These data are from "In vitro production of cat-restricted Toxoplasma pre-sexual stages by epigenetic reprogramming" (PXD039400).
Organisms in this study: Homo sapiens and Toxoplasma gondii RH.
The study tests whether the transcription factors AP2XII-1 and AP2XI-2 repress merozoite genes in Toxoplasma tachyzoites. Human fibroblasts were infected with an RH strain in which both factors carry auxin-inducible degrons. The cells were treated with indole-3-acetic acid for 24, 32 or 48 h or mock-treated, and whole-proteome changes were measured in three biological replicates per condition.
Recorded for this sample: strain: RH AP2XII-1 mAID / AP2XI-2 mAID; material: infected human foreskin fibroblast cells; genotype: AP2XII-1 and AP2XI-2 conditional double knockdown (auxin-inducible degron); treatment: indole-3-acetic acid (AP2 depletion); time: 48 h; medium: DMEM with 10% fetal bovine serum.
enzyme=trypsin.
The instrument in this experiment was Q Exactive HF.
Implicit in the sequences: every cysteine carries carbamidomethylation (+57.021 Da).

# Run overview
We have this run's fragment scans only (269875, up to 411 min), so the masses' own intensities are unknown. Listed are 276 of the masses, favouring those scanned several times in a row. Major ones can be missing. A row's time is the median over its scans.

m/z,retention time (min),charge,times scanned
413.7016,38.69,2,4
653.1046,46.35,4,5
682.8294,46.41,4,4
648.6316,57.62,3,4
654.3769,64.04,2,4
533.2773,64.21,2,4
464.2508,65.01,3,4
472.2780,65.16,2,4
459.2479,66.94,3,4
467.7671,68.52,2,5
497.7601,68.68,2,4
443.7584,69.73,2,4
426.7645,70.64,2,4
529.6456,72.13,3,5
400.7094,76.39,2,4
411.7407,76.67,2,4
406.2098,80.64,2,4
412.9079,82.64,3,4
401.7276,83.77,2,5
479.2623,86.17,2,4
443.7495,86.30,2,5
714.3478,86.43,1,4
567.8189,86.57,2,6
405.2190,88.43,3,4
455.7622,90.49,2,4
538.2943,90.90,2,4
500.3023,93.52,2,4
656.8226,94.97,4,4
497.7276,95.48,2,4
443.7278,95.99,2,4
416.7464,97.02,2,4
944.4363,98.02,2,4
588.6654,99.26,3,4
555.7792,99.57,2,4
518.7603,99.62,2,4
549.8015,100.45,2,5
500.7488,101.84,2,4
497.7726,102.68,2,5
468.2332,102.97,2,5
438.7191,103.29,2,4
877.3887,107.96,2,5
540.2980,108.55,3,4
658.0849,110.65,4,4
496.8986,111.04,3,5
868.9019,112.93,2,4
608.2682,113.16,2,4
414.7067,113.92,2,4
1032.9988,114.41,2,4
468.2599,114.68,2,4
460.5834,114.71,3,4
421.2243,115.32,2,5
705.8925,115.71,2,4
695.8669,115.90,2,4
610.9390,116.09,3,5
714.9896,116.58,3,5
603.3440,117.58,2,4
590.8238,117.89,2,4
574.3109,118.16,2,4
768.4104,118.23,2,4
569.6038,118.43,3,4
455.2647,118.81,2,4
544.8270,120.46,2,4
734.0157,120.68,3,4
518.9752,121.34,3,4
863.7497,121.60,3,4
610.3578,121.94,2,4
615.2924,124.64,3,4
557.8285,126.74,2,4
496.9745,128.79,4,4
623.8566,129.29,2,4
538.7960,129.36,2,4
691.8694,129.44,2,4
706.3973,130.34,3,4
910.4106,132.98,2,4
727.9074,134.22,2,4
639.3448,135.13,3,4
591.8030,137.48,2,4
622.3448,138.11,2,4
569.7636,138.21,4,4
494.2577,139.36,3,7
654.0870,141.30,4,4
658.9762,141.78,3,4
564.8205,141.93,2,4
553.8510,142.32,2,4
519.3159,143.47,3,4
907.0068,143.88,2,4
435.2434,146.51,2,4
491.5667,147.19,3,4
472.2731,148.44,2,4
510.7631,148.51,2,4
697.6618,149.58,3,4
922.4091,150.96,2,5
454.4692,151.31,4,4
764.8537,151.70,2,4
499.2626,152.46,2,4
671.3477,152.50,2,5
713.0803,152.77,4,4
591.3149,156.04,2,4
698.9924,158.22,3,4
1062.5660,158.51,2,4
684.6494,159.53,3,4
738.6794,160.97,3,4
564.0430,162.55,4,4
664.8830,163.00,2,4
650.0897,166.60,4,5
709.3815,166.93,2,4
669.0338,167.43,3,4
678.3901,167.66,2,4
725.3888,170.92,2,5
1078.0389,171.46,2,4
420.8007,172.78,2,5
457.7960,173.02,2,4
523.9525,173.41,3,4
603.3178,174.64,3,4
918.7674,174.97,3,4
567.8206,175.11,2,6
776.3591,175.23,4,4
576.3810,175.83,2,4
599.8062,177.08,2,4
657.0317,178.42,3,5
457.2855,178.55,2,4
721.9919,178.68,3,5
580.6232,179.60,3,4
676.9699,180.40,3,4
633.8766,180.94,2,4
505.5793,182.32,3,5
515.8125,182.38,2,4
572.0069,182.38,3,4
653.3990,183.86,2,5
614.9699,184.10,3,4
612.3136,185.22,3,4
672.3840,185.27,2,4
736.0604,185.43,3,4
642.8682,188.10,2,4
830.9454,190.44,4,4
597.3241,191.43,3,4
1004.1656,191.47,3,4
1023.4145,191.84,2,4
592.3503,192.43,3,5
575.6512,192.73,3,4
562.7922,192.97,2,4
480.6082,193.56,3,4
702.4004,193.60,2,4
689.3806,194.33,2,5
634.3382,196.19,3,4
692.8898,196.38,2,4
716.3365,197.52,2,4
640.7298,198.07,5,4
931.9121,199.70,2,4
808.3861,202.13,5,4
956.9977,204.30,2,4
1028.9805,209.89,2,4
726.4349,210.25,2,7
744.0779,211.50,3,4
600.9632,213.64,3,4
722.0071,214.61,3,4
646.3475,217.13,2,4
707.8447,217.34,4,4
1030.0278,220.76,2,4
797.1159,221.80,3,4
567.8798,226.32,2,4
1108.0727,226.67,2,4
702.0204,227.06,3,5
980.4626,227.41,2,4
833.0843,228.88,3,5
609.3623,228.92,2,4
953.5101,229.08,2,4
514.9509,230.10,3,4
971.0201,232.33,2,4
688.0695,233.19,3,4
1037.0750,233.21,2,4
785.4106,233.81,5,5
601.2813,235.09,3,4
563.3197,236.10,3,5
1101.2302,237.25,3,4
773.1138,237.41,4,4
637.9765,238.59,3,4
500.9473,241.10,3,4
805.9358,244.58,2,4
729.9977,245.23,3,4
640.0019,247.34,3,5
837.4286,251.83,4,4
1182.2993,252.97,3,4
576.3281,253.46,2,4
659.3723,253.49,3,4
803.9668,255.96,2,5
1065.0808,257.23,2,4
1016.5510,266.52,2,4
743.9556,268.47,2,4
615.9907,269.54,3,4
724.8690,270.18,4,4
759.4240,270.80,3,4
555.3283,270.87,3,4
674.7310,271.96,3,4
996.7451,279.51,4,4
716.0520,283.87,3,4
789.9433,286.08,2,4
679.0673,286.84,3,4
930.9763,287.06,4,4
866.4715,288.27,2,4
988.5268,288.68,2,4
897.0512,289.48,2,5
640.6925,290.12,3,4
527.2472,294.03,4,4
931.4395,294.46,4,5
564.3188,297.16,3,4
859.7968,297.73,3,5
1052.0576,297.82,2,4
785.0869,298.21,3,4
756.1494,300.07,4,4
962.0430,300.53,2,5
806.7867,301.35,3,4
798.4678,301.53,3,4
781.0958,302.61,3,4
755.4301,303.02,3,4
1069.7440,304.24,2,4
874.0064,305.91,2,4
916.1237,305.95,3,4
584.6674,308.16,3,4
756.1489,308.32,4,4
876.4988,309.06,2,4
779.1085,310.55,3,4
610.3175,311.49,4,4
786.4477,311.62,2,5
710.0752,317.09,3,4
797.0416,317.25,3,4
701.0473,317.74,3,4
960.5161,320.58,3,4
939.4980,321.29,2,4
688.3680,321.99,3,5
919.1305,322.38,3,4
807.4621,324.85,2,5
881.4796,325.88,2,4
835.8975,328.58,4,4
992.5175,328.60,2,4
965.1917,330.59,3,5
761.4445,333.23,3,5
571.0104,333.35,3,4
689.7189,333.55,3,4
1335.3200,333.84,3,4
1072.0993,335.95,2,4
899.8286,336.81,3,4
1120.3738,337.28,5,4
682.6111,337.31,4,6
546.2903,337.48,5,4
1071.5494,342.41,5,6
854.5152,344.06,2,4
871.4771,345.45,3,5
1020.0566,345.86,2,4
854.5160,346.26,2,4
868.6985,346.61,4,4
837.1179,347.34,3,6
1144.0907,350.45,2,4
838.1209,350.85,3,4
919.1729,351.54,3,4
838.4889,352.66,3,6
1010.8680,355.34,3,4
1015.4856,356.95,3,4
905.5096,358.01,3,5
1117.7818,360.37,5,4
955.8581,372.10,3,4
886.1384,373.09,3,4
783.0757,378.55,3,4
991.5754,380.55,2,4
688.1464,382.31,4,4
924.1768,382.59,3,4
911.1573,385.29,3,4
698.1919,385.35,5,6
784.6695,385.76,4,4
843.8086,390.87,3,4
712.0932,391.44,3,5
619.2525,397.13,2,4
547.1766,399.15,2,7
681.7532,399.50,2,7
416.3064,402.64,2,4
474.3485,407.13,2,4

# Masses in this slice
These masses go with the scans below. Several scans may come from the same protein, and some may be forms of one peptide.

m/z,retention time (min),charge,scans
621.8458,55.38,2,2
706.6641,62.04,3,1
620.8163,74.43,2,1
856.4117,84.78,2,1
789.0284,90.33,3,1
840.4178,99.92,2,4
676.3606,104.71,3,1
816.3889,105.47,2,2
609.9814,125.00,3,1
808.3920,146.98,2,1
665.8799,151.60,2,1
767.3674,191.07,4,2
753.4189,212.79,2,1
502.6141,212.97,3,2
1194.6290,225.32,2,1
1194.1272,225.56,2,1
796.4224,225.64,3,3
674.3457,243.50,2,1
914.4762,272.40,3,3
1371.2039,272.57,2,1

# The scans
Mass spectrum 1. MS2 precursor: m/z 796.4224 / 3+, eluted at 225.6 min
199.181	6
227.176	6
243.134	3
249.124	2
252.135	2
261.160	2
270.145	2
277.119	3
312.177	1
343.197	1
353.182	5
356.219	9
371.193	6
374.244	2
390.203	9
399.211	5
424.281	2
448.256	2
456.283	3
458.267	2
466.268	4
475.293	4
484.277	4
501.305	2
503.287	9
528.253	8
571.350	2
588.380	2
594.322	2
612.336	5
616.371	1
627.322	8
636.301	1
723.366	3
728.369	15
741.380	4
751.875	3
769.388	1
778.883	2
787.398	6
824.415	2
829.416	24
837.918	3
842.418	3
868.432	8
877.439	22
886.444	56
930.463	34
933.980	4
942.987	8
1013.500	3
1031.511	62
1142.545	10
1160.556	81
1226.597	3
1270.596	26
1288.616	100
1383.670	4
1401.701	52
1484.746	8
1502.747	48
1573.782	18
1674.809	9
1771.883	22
Candidate: ILEFLPTATLQETTTTVESHR
Confidence in the match: 99%
Protein: SAG-related sequence protein SRS22I (TGRH88_031960, A0A7J6K9E7, Toxoplasma gondii)
Peak identities:
* 1288.62 = y11
* 1160.56 = y10
* 1031.51 = y9
* 886.44 = y16²⁺
* 1401.70 = y12
* 1502.75 = y13
* 930.46 = y8
* 1270.60 = y11-H2O
* 829.42 = y7
* 877.44 = y16-H2O²⁺
* 1771.88 = y16
* 1573.78 = y14
* 728.37 = y6
* 1142.55 = y10-H2O
* 390.20 = int(LEF)
* 503.29 = b4
* 356.22 = b3
* 1484.75 = y13-H2O
* 942.99 = y17²⁺
* 528.25 = y4
* 627.32 = y5
* 227.18 = b2
* 199.18 = a2
* 371.19 = int(LQE)
* 787.40 = y14²⁺
* 399.21 = y3
* 353.18 = int(LQE-H2O)
* 612.34 = int(PTATLQ)
* 475.29 = a4
* 484.28 = int(PTATL)
* 933.98 = y17-H2O²⁺
* 243.13 = int(LE)
* 1013.50 = y9-H2O
* 751.88 = y13²⁺
* 277.12 = int(EF)
* 837.92 = y15²⁺
* 252.14 = int(PTA-H2O)
* 249.12 = int(EF-CO)
* 270.15 = int(PTA)
* 778.88 = y14-NH3²⁺
* 588.38 = a5
* 261.16 = int(FL)
* 343.20 = int(TLQ)
* 636.30 = y11-NH3²⁺
* 312.18 = y2
* 616.37 = b5

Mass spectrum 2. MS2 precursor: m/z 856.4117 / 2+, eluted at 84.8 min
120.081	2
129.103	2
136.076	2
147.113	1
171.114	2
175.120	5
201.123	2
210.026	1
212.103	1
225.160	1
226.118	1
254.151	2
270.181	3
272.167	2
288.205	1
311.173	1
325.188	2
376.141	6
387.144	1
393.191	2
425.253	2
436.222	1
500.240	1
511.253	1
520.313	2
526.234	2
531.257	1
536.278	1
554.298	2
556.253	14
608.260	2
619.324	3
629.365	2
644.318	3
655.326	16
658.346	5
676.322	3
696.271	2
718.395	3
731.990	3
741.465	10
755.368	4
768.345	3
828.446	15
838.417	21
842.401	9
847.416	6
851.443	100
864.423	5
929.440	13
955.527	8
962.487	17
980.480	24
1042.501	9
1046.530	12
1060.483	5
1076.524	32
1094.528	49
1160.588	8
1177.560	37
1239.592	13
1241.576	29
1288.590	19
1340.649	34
Candidate: LGTAQM[+15.9949]NEPVVYW[+31.9898]R
Confidence in the match: 90%
Protein: Clathrin heavy chain (BN1205_084360, B9PTE8, Toxoplasma gondii)
Peak identities:
* 851.44 = y6
* 1094.53 = y8
* 1177.56 = y9-CH4SO
* 1076.52 = y8-H2O
* 1241.58 = y9
* 980.48 = y7
* 962.49 = y7-H2O
* 655.33 = y4
* 556.25 = y3
* 847.42 = precursor-H2O²⁺
* 175.12 = y1
* 171.11 = b2
* 554.30 = b6-CH4SO
* 254.15 = b3-H2O
* 136.08 = imm(Y)
* 393.19 = y2
* 325.19 = b4-H2O

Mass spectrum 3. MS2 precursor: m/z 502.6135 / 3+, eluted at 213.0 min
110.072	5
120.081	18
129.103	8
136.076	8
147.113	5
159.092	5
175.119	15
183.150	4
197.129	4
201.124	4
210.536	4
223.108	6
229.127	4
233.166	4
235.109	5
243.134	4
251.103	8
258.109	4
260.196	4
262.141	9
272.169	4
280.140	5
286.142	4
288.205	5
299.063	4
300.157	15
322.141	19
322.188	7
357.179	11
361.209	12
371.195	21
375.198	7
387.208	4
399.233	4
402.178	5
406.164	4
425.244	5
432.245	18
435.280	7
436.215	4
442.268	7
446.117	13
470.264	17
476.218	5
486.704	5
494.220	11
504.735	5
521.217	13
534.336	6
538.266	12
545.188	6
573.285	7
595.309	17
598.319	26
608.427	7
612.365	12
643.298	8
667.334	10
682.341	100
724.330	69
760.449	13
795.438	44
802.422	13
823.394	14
Candidate: LADAVQIISYAVDK
Confidence in the match: 99%
Protein: Clathrin heavy chain (BN1205_084360, B9PTE8, Toxoplasma gondii)
Peak identities:
* 682.34 = y6
* 795.44 = y7
* 598.32 = b6
* 371.20 = b4
* 322.14 = int(SYA)
* 432.25 = y4
* 595.31 = y5
* 470.26 = b5
* 300.16 = b3
* 361.21 = y3
* 357.18 = int(ADAV)
* 262.14 = y2
* 129.10 = y1-H2O
* 136.08 = imm(Y)
* 442.27 = a5
* 147.11 = y1
* 258.11 = int(ADA)
* 286.14 = int(DAV)

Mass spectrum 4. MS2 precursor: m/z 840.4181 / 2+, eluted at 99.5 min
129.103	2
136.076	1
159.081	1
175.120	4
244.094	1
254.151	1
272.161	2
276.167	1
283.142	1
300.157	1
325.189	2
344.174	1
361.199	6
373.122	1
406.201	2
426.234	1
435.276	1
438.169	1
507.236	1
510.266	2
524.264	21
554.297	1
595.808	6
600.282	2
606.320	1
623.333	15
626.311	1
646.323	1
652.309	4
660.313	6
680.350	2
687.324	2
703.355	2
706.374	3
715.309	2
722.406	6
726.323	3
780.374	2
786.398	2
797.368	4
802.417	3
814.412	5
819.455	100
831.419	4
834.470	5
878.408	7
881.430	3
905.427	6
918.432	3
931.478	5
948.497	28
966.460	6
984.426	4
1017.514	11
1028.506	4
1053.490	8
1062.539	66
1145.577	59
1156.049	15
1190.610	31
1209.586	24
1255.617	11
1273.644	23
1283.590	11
Against scan 2, this peptide measures about 31.99 Da lighter. The peaks in common include that scan's y1. Moved by the same mass: that scan's y2 to 361.20, y3 to 524.26, y4 to 623.33, y6 to 819.46, y7 to 948.50.
Candidate: LGTAQM[+15.9949]NEPVVYWR
Confidence in the match: 99%
Protein: Clathrin heavy chain (BN1205_084360, B9PTE8, Toxoplasma gondii)
Peak identities:
* 819.46 = y6
* 1062.54 = y8
* 1145.58 = y9-CH4SO
* 948.50 = y7
* 1209.59 = y9
* 1273.64 = y10-CH4SO
* 524.26 = y3
* 623.33 = y4
* 361.20 = y2
* 660.31 = y10-H2O²⁺
* 722.41 = y5
* 931.48 = y7-NH3
* 831.42 = precursor-H2O²⁺
* 175.12 = y1
* 600.28 = b6-H2O
* 715.31 = b7-NH3
* 272.16 = b3
* 325.19 = b4-H2O
* 507.24 = y3-NH3
* 254.15 = b3-H2O
* 244.09 = int(NE)
* 136.08 = imm(Y)
* 344.17 = y2-NH3
* 554.30 = b6-CH4SO

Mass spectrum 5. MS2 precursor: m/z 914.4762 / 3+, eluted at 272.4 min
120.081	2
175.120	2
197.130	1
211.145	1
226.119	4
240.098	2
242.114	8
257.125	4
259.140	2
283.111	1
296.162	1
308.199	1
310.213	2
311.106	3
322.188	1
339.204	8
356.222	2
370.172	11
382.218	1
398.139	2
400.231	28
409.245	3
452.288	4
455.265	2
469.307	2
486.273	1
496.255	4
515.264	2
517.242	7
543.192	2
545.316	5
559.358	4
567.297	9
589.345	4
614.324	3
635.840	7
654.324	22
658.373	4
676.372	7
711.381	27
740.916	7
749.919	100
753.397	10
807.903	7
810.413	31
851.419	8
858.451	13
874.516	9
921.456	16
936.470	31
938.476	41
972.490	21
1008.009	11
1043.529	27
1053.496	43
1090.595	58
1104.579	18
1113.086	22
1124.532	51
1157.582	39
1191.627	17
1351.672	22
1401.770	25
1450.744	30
Candidate: [+42.0106]-AQQFPIQLHSVVNLADQGVSASSFR
Confidence in the match: 99%
Protein: Clathrin heavy chain (BN1205_084360, B9PTE8, Toxoplasma gondii)
Peak identities:
* 1124.53 = y11
* 1053.50 = y10
* 938.48 = y9
* 810.41 = y8
* 1450.74 = y14
* 1351.67 = y13
* 1113.09 = y21²⁺
* 654.32 = y6
* 1104.58 = y21-NH3²⁺
* 921.46 = y9-NH3
* 370.17 = b3
* 1008.01 = y19²⁺
* 753.40 = y7
* 567.30 = y5
* 339.20 = int(PIQ)
* 242.11 = b2
* 517.24 = b4
* 452.29 = int(PIQL)
* 496.26 = y4
* 589.35 = int(PIQLH)
* 257.13 = int(QQ)
* 175.12 = y1
* 120.08 = imm(F)
* 486.27 = int(QFPI)
* 322.19 = y2
* 211.15 = int(PI)
Probably co-isolated: M[+15.9949]YSYVTEELPQLINANFPVDPQR, 3+, precursor 914.12. Ions: b2 311.11, b3 398.14, y3 400.23, y5 614.32, y6 711.38, y7 858.45, y8 972.49, y9 1043.53

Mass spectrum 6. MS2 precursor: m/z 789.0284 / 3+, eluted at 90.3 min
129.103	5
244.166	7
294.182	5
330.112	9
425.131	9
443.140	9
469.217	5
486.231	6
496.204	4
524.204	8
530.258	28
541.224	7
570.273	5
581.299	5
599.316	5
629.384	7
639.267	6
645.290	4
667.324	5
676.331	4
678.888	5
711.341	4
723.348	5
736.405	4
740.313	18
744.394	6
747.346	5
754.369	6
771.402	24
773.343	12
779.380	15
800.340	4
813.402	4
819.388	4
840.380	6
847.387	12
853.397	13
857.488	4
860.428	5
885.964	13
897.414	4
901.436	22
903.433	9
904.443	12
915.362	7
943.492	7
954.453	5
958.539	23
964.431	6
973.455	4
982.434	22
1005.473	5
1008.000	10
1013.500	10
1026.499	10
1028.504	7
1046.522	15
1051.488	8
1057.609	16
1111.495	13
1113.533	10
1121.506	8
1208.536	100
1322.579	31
Candidate: QDDTVIGEGKNPEELTDDDFK
Confidence in the match: 90%
Protein: Uncharacterized protein (BN1205_013070, B9PYE0, Toxoplasma gondii)
Peak identities:
* 1208.54 = y10
* 1322.58 = y11
* 982.43 = y8
* 740.31 = y6
* 853.40 = y7
* 1111.50 = y9
* 847.39 = y15²⁺
* 443.14 = b4-NH3
* 541.22 = b5-H2O
* 639.27 = y5
* 964.43 = y8-H2O
* 840.38 = b8-H2O
* 129.10 = y1-H2O
* 294.18 = y2
* 570.27 = b11-H2O²⁺
* 711.34 = b7-H2O
* 813.40 = b15²⁺
Probably co-isolated: EAM[+15.9949]EDGEIDGNKVTLDWAKPK, 3+, precursor 788.05. Ions: y2 244.17, y5 629.38, y7 857.49, y8 958.54, y9 1057.61

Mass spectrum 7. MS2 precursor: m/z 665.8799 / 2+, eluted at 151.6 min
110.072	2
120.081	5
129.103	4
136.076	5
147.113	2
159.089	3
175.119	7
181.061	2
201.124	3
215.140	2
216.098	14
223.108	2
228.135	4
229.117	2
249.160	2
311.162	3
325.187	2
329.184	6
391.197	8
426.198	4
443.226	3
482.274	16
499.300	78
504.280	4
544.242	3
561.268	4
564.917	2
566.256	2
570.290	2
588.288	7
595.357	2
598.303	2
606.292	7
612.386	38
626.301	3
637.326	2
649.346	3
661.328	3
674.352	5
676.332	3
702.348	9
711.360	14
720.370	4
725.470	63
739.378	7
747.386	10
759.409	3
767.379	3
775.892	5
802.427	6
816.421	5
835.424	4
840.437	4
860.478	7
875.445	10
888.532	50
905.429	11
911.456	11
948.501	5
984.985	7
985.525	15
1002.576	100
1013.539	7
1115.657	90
Candidate: SQLNYLIPLNR
Confidence in the match: 99%
Protein: Uncharacterized protein (BN1205_013070, B9PYE0, Toxoplasma gondii)
Peak identities:
* 1002.58 = y8
* 1115.66 = y9
* 499.30 = y4
* 725.47 = y6
* 888.53 = y7
* 612.39 = y5
* 482.27 = y4-NH3
* 216.10 = b2
* 702.35 = b6-NH3
* 391.20 = int(LNY)
* 175.12 = y1
* 606.29 = b5
* 329.18 = b3
* 136.08 = imm(Y)
* 504.28 = int(LNYL)
* 426.20 = b4-NH3
* 228.14 = int(LN)
* 443.23 = b4
* 325.19 = int(PLN)
* 595.36 = y5-NH3

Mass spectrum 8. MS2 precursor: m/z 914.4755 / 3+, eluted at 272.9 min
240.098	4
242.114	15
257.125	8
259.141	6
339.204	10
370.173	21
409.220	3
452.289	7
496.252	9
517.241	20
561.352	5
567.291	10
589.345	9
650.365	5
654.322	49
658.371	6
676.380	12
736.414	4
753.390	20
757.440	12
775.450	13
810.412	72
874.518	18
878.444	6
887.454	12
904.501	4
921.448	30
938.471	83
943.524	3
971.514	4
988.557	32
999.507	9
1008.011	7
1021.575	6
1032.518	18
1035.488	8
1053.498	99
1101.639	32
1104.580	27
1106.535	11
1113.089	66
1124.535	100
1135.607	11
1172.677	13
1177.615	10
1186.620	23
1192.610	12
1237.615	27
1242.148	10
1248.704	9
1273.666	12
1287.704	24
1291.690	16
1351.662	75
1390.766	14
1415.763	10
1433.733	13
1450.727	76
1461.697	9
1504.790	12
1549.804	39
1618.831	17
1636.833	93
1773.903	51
The same precursor as scan 5. The peaks in common include that scan's y7, y8, y9, y10, y11, y13, y14 and y21²⁺.
Candidate: [+42.0106]-AQQFPIQLHSVVNLADQGVSASSFR
Confidence in the match: 99%
Protein: Clathrin heavy chain (BN1205_084360, B9PTE8, Toxoplasma gondii)
Peak identities:
* 1124.54 = y11
* 1053.50 = y10
* 1636.83 = y16
* 938.47 = y9
* 1450.73 = y14
* 1351.66 = y13
* 810.41 = y8
* 1113.09 = y21²⁺
* 1773.90 = y17
* 654.32 = y6
* 1549.80 = y15
* 921.45 = y9-NH3
* 1237.62 = y12
* 1104.58 = y21-NH3²⁺
* 1186.62 = y22²⁺
* 370.17 = b3
* 753.39 = y7
* 517.24 = b4
* 1618.83 = y16-H2O
* 1291.69 = b11
* 242.11 = b2
* 1504.79 = b13
* 1273.67 = b11-H2O
* 676.38 = int(PIQLHS)
* 1192.61 = b10
* 887.45 = y17²⁺
* 567.29 = y5
* 1242.15 = y23-NH3²⁺
* 339.20 = int(PIQ)
* 1177.62 = y22-H2O²⁺
* 589.35 = int(PIQLH)
* 496.25 = y4
* 999.51 = y19-NH3²⁺
* 1035.49 = y10-H2O
* 257.13 = int(QQ)
* 452.29 = int(PIQL)
* 878.44 = y17-H2O²⁺
* 409.22 = y3

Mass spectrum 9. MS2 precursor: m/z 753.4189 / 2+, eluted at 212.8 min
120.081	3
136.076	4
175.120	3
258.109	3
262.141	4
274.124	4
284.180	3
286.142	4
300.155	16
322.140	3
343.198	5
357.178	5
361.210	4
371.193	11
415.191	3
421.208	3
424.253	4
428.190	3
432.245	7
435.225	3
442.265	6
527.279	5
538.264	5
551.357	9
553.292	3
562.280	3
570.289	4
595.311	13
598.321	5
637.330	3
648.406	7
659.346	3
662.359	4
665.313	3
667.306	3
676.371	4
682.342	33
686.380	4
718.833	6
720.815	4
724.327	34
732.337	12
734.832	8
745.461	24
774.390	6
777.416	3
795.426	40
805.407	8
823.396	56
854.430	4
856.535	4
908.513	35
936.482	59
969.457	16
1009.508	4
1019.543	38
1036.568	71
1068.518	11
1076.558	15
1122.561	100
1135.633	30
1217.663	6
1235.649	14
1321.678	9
The same neutral mass as scan 3, at another charge and at about the same time. Shared peaks include scan 3's b4, b6, y2, y3, y4, y5, y6 and y7.
Candidate: LADAVQIISYAVDK
Confidence in the match: 99%
Protein: Clathrin heavy chain (BN1205_084360, B9PTE8, Toxoplasma gondii)
Peak identities:
* 1036.57 = y9
* 795.43 = y7
* 1019.54 = y9-NH3
* 908.51 = y8
* 682.34 = y6
* 1135.63 = y10
* 300.16 = b3
* 595.31 = y5
* 371.19 = b4
* 432.25 = y4
* 442.27 = int(QIIS)
* 357.18 = int(ADAV)
* 343.20 = y3-H2O
* 598.32 = b6
* 361.21 = y3
* 262.14 = y2
* 286.14 = int(DAV)
* 136.08 = imm(Y)
* 322.14 = int(SYA)
* 421.21 = int(SYAV)
* 258.11 = int(ADA)
* 435.23 = int(ISYA)
* 777.42 = y7-H2O
* 665.31 = y6-NH3

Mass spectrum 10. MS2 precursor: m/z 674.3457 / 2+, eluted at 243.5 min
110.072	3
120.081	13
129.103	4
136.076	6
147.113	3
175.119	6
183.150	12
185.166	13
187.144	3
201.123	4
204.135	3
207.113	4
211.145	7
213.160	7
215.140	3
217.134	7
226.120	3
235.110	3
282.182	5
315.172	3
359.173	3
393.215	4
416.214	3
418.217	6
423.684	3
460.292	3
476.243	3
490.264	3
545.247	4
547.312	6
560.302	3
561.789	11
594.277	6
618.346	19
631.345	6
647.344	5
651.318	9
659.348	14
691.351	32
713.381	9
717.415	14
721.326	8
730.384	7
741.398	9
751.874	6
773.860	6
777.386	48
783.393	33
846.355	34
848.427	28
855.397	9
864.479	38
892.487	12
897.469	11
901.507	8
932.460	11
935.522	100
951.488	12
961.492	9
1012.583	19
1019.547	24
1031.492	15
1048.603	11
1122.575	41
Candidate: no reliable match
Part of the spectrum fits: EAPIAFVAELASK, 2+, precursor 673.37. Ions: y1 147.11, y5 547.31, y6 618.35, y7 717.42, y8 864.48, y9 935.52, y10 1048.60

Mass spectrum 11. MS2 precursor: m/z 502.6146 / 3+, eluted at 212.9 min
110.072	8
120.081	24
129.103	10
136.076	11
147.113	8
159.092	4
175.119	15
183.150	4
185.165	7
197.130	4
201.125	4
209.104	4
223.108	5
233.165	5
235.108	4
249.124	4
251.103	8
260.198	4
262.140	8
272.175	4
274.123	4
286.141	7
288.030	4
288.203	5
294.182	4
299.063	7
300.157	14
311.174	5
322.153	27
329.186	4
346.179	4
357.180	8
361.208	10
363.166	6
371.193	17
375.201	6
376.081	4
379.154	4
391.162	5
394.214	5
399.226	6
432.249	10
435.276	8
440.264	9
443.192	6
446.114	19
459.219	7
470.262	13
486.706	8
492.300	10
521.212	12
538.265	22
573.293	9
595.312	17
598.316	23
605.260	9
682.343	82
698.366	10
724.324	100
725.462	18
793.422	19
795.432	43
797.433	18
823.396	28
Same neutral mass as scan 9, at another charge and at about the same time. The peaks in common include that scan's b4, b6, y2, y3, y4, y5, y6 and y7.
Candidate: LADAVQIISYAVDK
Confidence in the match: 99%
Protein: Clathrin heavy chain (BN1205_084360, B9PTE8, Toxoplasma gondii)
Peak identities:
* 682.34 = y6
* 795.43 = y7
* 598.32 = b6
* 371.19 = b4
* 595.31 = y5
* 300.16 = b3
* 470.26 = b5
* 136.08 = imm(Y)
* 361.21 = y3
* 432.25 = y4
* 129.10 = y1-H2O
* 262.14 = y2
* 357.18 = int(ADAV)
* 147.11 = y1
* 286.14 = int(DAV)

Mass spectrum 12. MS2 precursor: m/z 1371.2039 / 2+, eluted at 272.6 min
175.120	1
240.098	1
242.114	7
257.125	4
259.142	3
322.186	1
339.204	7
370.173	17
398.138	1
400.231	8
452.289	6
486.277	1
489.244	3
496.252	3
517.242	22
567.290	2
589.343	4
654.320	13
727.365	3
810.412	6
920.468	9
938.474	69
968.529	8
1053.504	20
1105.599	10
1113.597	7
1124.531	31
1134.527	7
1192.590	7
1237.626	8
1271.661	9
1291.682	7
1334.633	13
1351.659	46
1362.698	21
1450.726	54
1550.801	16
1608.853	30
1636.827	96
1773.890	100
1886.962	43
Same neutral mass as scan 8, in a different charge state and at about the same time. The peaks in common include that scan's y9, y10, y11, y12, y13, y14, y16 and y17.
Candidate: [+42.0106]-AQQFPIQLHSVVNLADQGVSASSFR
Confidence in the match: 99%
Protein: Clathrin heavy chain (BN1205_084360, B9PTE8, Toxoplasma gondii)
Peak identities:
* 1773.89 = y17
* 1636.83 = y16
* 938.47 = y9
* 1450.73 = y14
* 1351.66 = y13
* 1886.96 = y18
* 1124.53 = y11
* 517.24 = b4
* 1362.70 = precursor-NH3²⁺
* 1053.50 = y10
* 370.17 = b3
* 1334.63 = y13-NH3
* 654.32 = y6
* 1105.60 = b9
* 920.47 = y9-H2O
* 1237.63 = y12
* 968.53 = b8
* 1192.59 = b10
* 1291.68 = b11
* 339.20 = int(PIQ)
* 242.11 = b2
* 810.41 = y8
* 452.29 = int(PIQL)
* 257.13 = int(QQ)
* 589.34 = int(PIQLH)
* 496.25 = y4
* 489.24 = a4
* 727.37 = b6
* 567.29 = y5
* 175.12 = y1
* 322.19 = y2

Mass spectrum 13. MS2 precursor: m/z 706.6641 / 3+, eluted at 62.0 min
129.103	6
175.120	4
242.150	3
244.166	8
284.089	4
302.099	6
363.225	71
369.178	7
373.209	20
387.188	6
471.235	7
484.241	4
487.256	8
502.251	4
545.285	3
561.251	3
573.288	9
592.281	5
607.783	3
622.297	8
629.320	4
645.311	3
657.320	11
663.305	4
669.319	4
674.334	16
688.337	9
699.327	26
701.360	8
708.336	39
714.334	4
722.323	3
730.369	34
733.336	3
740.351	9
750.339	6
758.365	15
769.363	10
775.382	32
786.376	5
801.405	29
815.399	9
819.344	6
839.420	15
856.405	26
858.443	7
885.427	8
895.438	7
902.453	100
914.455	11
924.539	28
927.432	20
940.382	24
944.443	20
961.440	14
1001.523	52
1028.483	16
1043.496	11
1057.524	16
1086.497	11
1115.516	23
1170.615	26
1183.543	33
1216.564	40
Candidate: AVYHWTVGENGETTAEPEK
Confidence in the match: 99%
Protein: Clathrin heavy chain (BN1205_084360, B9PTE8, Toxoplasma gondii)
Peak identities:
* 730.37 = a6
* 775.38 = y7
* 373.21 = y3
* 674.33 = y6
* 758.37 = b6
* 839.42 = b7-H2O
* 961.44 = y9
* 914.46 = b8
* 1043.50 = b9
* 657.32 = b5
* 740.35 = b6-H2O
* 573.29 = y5
* 471.24 = b4
* 129.10 = y1-H2O
* 629.32 = a5
* 484.24 = y4-H2O
* 502.25 = y4
* 663.31 = b12-H2O²⁺
* 607.78 = b11²⁺
Probably co-isolated: IQLLENPDDAKR, 2+, precursor 706.38. Ions: y1 175.12, b2 242.15, y6 701.36, y7 815.40, y8 944.44, y9 1057.52, y10 1170.62

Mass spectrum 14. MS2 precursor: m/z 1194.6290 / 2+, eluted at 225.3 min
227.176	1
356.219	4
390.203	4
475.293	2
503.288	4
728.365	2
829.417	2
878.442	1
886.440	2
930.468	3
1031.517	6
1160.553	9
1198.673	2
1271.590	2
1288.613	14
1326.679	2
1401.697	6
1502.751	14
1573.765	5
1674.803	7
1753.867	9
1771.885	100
Candidate: ILEFLPTATLQETTTTVESHR selected as M+1
Confidence in the match: 99%
Protein: SAG-related sequence protein SRS22I (TGRH88_031960, A0A7J6K9E7, Toxoplasma gondii)
Peak identities:
* 1771.89 = y16
* 1502.75 = y13
* 1288.61 = y11
* 1160.55 = y10
* 1753.87 = y16-H2O
* 1401.70 = y12
* 1031.52 = y9
* 1573.77 = y14
* 503.29 = b4
* 390.20 = int(LEF)
* 356.22 = b3
* 930.47 = y8
* 475.29 = a4
* 829.42 = y7
* 728.37 = y6
* 886.44 = y16²⁺
* 1271.59 = y11-NH3
* 227.18 = b2

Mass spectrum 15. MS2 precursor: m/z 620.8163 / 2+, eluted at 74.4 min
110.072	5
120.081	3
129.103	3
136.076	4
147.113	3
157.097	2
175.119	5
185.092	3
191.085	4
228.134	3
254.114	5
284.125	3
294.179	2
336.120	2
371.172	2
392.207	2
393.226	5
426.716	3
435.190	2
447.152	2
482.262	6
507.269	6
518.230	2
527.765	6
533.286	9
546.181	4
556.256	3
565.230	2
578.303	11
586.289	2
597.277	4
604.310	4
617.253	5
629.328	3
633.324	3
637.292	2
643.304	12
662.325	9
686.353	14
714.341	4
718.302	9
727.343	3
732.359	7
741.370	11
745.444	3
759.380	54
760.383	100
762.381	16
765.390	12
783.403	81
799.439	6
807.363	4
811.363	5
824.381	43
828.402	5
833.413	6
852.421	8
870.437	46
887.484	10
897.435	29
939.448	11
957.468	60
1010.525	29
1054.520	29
Candidate: VSPSSPGFSFTK
Confidence in the match: 99%
Protein: Clathrin heavy chain (BN1205_084360, B9PTE8, Toxoplasma gondii)
Peak identities:
* 783.40 = y7
* 957.47 = y9
* 870.44 = y8
* 1054.52 = y10
* 686.35 = y6
* 765.39 = y7-H2O
* 852.42 = y8-H2O
* 527.77 = y10²⁺
* 482.26 = y4
* 129.10 = y1-H2O
* 629.33 = y5
* 120.08 = imm(F)
* 185.09 = int(SP)
* 147.11 = y1
* 426.72 = y8-H2O²⁺
* 392.21 = y7²⁺
* 157.10 = int(SP-CO)

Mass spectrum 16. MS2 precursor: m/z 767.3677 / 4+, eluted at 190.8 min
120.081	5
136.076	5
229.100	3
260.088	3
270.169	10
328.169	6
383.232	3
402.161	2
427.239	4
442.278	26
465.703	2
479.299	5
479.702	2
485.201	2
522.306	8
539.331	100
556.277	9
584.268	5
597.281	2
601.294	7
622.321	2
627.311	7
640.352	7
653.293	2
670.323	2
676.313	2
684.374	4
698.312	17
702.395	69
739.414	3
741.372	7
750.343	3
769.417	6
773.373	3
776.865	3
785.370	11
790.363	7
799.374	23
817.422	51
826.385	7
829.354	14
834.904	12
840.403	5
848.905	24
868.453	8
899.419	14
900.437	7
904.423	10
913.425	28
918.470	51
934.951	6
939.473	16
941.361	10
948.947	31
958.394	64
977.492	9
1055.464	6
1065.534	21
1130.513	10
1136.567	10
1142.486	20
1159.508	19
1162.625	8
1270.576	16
Candidate: no peptide assigned

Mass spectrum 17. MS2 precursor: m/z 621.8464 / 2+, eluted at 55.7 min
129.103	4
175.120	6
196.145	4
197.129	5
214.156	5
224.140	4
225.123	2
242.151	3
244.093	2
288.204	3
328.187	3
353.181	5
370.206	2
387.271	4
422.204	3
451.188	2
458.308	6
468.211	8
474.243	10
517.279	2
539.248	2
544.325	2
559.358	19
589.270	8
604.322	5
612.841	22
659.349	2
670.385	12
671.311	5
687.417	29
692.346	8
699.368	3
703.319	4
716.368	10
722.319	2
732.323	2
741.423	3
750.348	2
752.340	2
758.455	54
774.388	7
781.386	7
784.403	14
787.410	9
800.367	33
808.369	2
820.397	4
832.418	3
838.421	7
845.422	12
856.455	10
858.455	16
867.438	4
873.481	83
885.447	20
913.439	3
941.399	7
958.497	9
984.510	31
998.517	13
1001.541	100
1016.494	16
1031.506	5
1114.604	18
Candidate: QLQDAQTAVLR
Confidence in the match: 99%
Protein: Uncharacterized protein (BN1205_013070, B9PYE0, Toxoplasma gondii)
Peak identities:
* 1001.54 = y9
* 873.48 = y8
* 758.46 = y7
* 984.51 = y9-NH3
* 687.42 = y6
* 612.84 = precursor-H2O²⁺
* 559.36 = y5
* 670.39 = y6-NH3
* 856.46 = y8-NH3
* 468.21 = b4-NH3
* 175.12 = y1
* 458.31 = y4
* 353.18 = b3-NH3
* 214.16 = a2
* 224.14 = b2-H2O
* 387.27 = y3
* 288.20 = y2
* 741.42 = y7-NH3
* 242.15 = b2
* 244.09 = int(QD)
* 225.12 = b2-NH3
* 539.25 = b5-NH3
* 370.21 = b3

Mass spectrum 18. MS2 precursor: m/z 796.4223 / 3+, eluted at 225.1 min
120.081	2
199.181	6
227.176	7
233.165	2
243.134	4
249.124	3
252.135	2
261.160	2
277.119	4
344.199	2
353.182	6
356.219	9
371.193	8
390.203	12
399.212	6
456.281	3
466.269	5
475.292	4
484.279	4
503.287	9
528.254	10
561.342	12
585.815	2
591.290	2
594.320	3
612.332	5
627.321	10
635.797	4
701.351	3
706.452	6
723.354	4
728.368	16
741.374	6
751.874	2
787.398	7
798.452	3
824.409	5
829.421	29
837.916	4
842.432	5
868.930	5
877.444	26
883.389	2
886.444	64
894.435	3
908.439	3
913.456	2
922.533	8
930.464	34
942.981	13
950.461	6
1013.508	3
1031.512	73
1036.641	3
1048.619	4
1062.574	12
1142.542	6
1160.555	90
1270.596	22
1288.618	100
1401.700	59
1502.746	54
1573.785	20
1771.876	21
The same precursor as scan 1. The peaks in common include that scan's y13, y13²⁺, y14, y14²⁺, y15²⁺, y16, y16²⁺ and y17²⁺.
Candidate: ILEFLPTATLQETTTTVESHR
Confidence in the match: 99%
Protein: SAG-related sequence protein SRS22I (TGRH88_031960, A0A7J6K9E7, Toxoplasma gondii)
Peak identities:
* 1288.62 = y11
* 1160.56 = y10
* 1031.51 = y9
* 886.44 = y16²⁺
* 1401.70 = y12
* 1502.75 = y13
* 930.46 = y8
* 829.42 = y7
* 877.44 = y16-H2O²⁺
* 1270.60 = y11-H2O
* 1771.88 = y16
* 1573.79 = y14
* 728.37 = y6
* 942.98 = y17²⁺
* 390.20 = int(LEF)
* 528.25 = y4
* 627.32 = y5
* 503.29 = b4
* 356.22 = b3
* 371.19 = int(LQE)
* 787.40 = y14²⁺
* 227.18 = b2
* 199.18 = a2
* 1142.54 = y10-H2O
* 399.21 = y3
* 353.18 = int(LQE-H2O)
* 612.33 = int(PTATLQ)
* 475.29 = a4
* 837.92 = y15²⁺
* 277.12 = int(EF)
* 243.13 = int(LE)
* 484.28 = int(PTATL)
* 635.80 = y11-H2O²⁺
* 701.35 = y12²⁺
* 1013.51 = y9-H2O
* 249.12 = int(EF-CO)
* 233.17 = int(FL-CO)
* 120.08 = imm(F)
* 261.16 = int(FL)
* 751.87 = y13²⁺

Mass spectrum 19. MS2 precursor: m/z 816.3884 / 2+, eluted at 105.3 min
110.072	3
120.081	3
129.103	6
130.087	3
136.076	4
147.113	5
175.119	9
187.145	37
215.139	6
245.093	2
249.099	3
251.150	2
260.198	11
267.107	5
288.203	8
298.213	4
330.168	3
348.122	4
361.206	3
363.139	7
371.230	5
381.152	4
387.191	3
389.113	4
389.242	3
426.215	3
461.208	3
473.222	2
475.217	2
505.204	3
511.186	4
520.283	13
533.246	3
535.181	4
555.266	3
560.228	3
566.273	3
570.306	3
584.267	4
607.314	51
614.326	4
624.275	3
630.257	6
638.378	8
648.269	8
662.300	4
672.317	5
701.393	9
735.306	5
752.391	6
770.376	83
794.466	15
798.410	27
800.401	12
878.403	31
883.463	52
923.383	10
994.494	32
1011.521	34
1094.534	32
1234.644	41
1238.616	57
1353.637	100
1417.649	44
Candidate: TIDGSM[+15.9949]QLYSMELK
Confidence in the match: 99%
Protein: Clathrin heavy chain (BN1205_084360, B9PTE8, Toxoplasma gondii)
Peak identities:
* 1353.64 = y12-CH4SO
* 770.38 = y6
* 1238.62 = y11-CH4SO
* 883.46 = y7
* 607.31 = y5
* 1417.65 = y12
* 187.15 = a2
* 1011.52 = y8
* 994.49 = y8-NH3
* 520.28 = y4
* 260.20 = y2
* 215.14 = b2
* 129.10 = y1-H2O
* 371.23 = y3-H2O
* 147.11 = y1
* 136.08 = imm(Y)
* 511.19 = int(YSME)
* 348.12 = int(SME)
* 330.17 = b3
* 389.24 = y3
* 130.09 = y1-NH3
* 461.21 = int(SMEL)
* 387.19 = b4

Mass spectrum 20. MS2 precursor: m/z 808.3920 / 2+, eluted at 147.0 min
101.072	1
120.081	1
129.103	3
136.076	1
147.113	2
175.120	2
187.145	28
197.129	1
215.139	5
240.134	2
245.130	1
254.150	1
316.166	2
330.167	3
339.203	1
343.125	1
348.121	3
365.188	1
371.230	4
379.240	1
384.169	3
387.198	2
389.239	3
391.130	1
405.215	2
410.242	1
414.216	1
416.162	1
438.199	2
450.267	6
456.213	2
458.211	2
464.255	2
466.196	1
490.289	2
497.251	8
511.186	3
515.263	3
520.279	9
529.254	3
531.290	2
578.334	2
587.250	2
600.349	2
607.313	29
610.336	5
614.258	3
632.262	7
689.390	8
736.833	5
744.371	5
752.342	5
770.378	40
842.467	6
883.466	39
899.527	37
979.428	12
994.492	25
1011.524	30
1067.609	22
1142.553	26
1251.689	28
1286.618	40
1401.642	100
Against scan 19, the neutral mass is about 15.99 Da lighter. The peaks in common include that scan's b3, y1, y3, y4, y5, y6, y7 and y8. Shifted by that mass: scan 19's y12 to 1401.64.
Candidate: TIDGSMQLYSMELK
Confidence in the match: 99%
Protein: Clathrin heavy chain (BN1205_084360, B9PTE8, Toxoplasma gondii)
Peak identities:
* 1401.64 = y12
* 770.38 = y6
* 1286.62 = y11
* 883.47 = y7
* 1011.52 = y8
* 607.31 = y5
* 187.15 = a2
* 1142.55 = y9
* 994.49 = y8-NH3
* 520.28 = y4
* 215.14 = b2
* 371.23 = y3-H2O
* 330.17 = b3
* 511.19 = int(YSME)
* 389.24 = y3
* 348.12 = int(SME)
* 129.10 = y1-H2O
* 456.21 = b5-H2O
* 587.25 = b6-H2O
* 147.11 = y1
* 405.22 = int(QLY)
* 136.08 = imm(Y)
* 101.07 = imm(Q)
* 391.13 = int(DGSM)
* 197.13 = b2-H2O
Probably co-isolated: QKPAAVTSPFAAPSPAPLAQTIEK, 3+, precursor 807.45. Ions: y4 490.29, y8 899.53, y10 1067.61, y12 1251.69

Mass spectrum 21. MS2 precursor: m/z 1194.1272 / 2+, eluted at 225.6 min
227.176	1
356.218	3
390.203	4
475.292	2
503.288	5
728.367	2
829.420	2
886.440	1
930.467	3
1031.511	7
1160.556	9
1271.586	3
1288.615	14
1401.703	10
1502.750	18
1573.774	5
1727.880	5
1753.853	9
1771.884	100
Same neutral mass as scan 18, in a different charge state and at about the same time. Shared peaks include scan 18's y9, y10, y11, y12, y13, y14, y16 and y16²⁺.
Candidate: ILEFLPTATLQETTTTVESHR
Confidence in the match: 99%
Protein: SAG-related sequence protein SRS22I (TGRH88_031960, A0A7J6K9E7, Toxoplasma gondii)
Peak identities:
* 1771.88 = y16
* 1502.75 = y13
* 1288.62 = y11
* 1401.70 = y12
* 1160.56 = y10
* 1753.85 = y16-H2O
* 1031.51 = y9
* 1573.77 = y14
* 503.29 = b4
* 390.20 = int(LEF)
* 356.22 = b3
* 930.47 = y8
* 1271.59 = y11-NH3
* 475.29 = a4
* 829.42 = y7
* 728.37 = y6
* 886.44 = y16²⁺
* 227.18 = b2

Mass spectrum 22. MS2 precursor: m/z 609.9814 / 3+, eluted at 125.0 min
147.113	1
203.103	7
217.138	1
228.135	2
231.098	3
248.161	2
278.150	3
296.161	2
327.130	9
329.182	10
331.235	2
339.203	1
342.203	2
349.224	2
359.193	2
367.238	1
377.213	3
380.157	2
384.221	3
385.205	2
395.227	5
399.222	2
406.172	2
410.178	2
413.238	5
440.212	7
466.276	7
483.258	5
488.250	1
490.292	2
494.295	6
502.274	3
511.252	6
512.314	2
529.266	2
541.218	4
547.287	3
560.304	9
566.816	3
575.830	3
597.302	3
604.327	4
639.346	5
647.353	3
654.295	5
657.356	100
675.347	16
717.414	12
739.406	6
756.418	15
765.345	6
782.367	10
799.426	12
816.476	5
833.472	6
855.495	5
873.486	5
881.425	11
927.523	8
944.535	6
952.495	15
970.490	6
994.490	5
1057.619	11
Candidate: TEGSAGHMIQVLNLETK
Confidence in the match: 99%
Protein: Clathrin heavy chain (BN1205_084360, B9PTE8, Toxoplasma gondii)
Peak identities:
* 717.41 = y6
* 799.43 = y15²⁺
* 1057.62 = y9
* 782.37 = b15-NH3²⁺
* 927.52 = y8-NH3
* 203.10 = a2
* 944.54 = y8
* 816.48 = y7
* 604.33 = y5
* 231.10 = b2
* 490.29 = y4
* 248.16 = y2
* 359.19 = y3-H2O
* 147.11 = y1

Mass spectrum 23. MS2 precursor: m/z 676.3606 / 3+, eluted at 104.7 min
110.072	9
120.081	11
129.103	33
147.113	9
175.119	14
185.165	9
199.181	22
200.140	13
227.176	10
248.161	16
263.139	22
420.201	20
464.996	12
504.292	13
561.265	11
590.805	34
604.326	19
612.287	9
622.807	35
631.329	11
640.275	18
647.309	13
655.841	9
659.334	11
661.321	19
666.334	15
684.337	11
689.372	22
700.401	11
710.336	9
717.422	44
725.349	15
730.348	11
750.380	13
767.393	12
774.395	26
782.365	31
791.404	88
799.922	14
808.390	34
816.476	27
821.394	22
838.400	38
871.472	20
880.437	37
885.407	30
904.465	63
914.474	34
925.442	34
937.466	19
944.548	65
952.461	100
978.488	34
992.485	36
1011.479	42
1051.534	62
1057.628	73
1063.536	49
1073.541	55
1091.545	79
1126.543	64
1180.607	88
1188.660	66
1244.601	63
Compared with scan 22, this peptide measures about 199.14 Da heavier. Shared peaks include that scan's y1, y2, y5, y6, y7, y8 and y9.
Candidate: AKTEGSAGHMIQVLNLETK
Confidence in the match: 99%
Protein: Clathrin heavy chain (BN1205_084360, B9PTE8, Toxoplasma gondii)
Peak identities:
* 1057.63 = y9
* 1188.66 = y10
* 944.55 = y8
* 717.42 = y6
* 914.47 = y17²⁺
* 129.10 = y1-H2O
* 816.48 = y7
* 821.39 = b9-H2O
* 420.20 = b9²⁺
* 604.33 = y5
* 248.16 = y2
* 200.14 = b2
* 647.31 = b13-NH3²⁺
* 700.40 = y6-NH3
* 684.34 = b8-H2O
* 655.84 = b13²⁺
* 110.07 = imm(H)
* 147.11 = y1

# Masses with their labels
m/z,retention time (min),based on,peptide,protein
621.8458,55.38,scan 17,QLQDAQTAVLR,Uncharacterized protein (B9PYE0)
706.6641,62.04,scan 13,AVYHWTVGENGETTAEPEK,Clathrin heavy chain (B9PTE8)
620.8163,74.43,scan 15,VSPSSPGFSFTK,Clathrin heavy chain (B9PTE8)
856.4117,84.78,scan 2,LGTAQM[+15.9949]NEPVVYW[+31.9898]R,Clathrin heavy chain (B9PTE8)
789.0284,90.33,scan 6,QDDTVIGEGKNPEELTDDDFK,Uncharacterized protein (B9PYE0)
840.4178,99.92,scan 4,LGTAQM[+15.9949]NEPVVYWR,Clathrin heavy chain (B9PTE8)
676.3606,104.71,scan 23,AKTEGSAGHMIQVLNLETK,Clathrin heavy chain (B9PTE8)
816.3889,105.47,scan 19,TIDGSM[+15.9949]QLYSMELK,Clathrin heavy chain (B9PTE8)
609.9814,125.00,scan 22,TEGSAGHMIQVLNLETK,Clathrin heavy chain (B9PTE8)
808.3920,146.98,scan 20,TIDGSMQLYSMELK,Clathrin heavy chain (B9PTE8)
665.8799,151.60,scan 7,SQLNYLIPLNR,Uncharacterized protein (B9PYE0)
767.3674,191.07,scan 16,unknown,-
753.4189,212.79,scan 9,LADAVQIISYAVDK,Clathrin heavy chain (B9PTE8)
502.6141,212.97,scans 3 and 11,LADAVQIISYAVDK,Clathrin heavy chain (B9PTE8)
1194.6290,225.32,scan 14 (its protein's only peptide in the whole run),ILEFLPTATLQETTTTVESHR selected as M+1,SAG-related sequence protein SRS22I (A0A7J6K9E7) (rests on one peptide)
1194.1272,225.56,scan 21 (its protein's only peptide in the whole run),ILEFLPTATLQETTTTVESHR,SAG-related sequence protein SRS22I (A0A7J6K9E7) (rests on one peptide)
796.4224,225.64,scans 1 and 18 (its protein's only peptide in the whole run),ILEFLPTATLQETTTTVESHR,SAG-related sequence protein SRS22I (A0A7J6K9E7) (rests on one peptide)
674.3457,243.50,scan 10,unknown,-
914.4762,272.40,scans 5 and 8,[+42.0106]-AQQFPIQLHSVVNLADQGVSASSFR,Clathrin heavy chain (B9PTE8)
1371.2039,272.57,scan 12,[+42.0106]-AQQFPIQLHSVVNLADQGVSASSFR,Clathrin heavy chain (B9PTE8)

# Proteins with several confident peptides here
- Scans 2, 3, 4, 5, 8, 9, 11, 12, 13, 15, 19, 20, 22 and 23: 8 peptides of Clathrin heavy chain (BN1205_084360, B9PTE8, Toxoplasma gondii). These scans cover residues 2-26, 63-74, 95-113, 116-129, 143-161, 169-182 and 200-213 of its 1731 residues.
- Scans 6, 7 and 17: 3 peptides of Uncharacterized protein (BN1205_013070, B9PYE0, Toxoplasma gondii). These scans cover residues 195-215 and 284-305 of its 351 residues.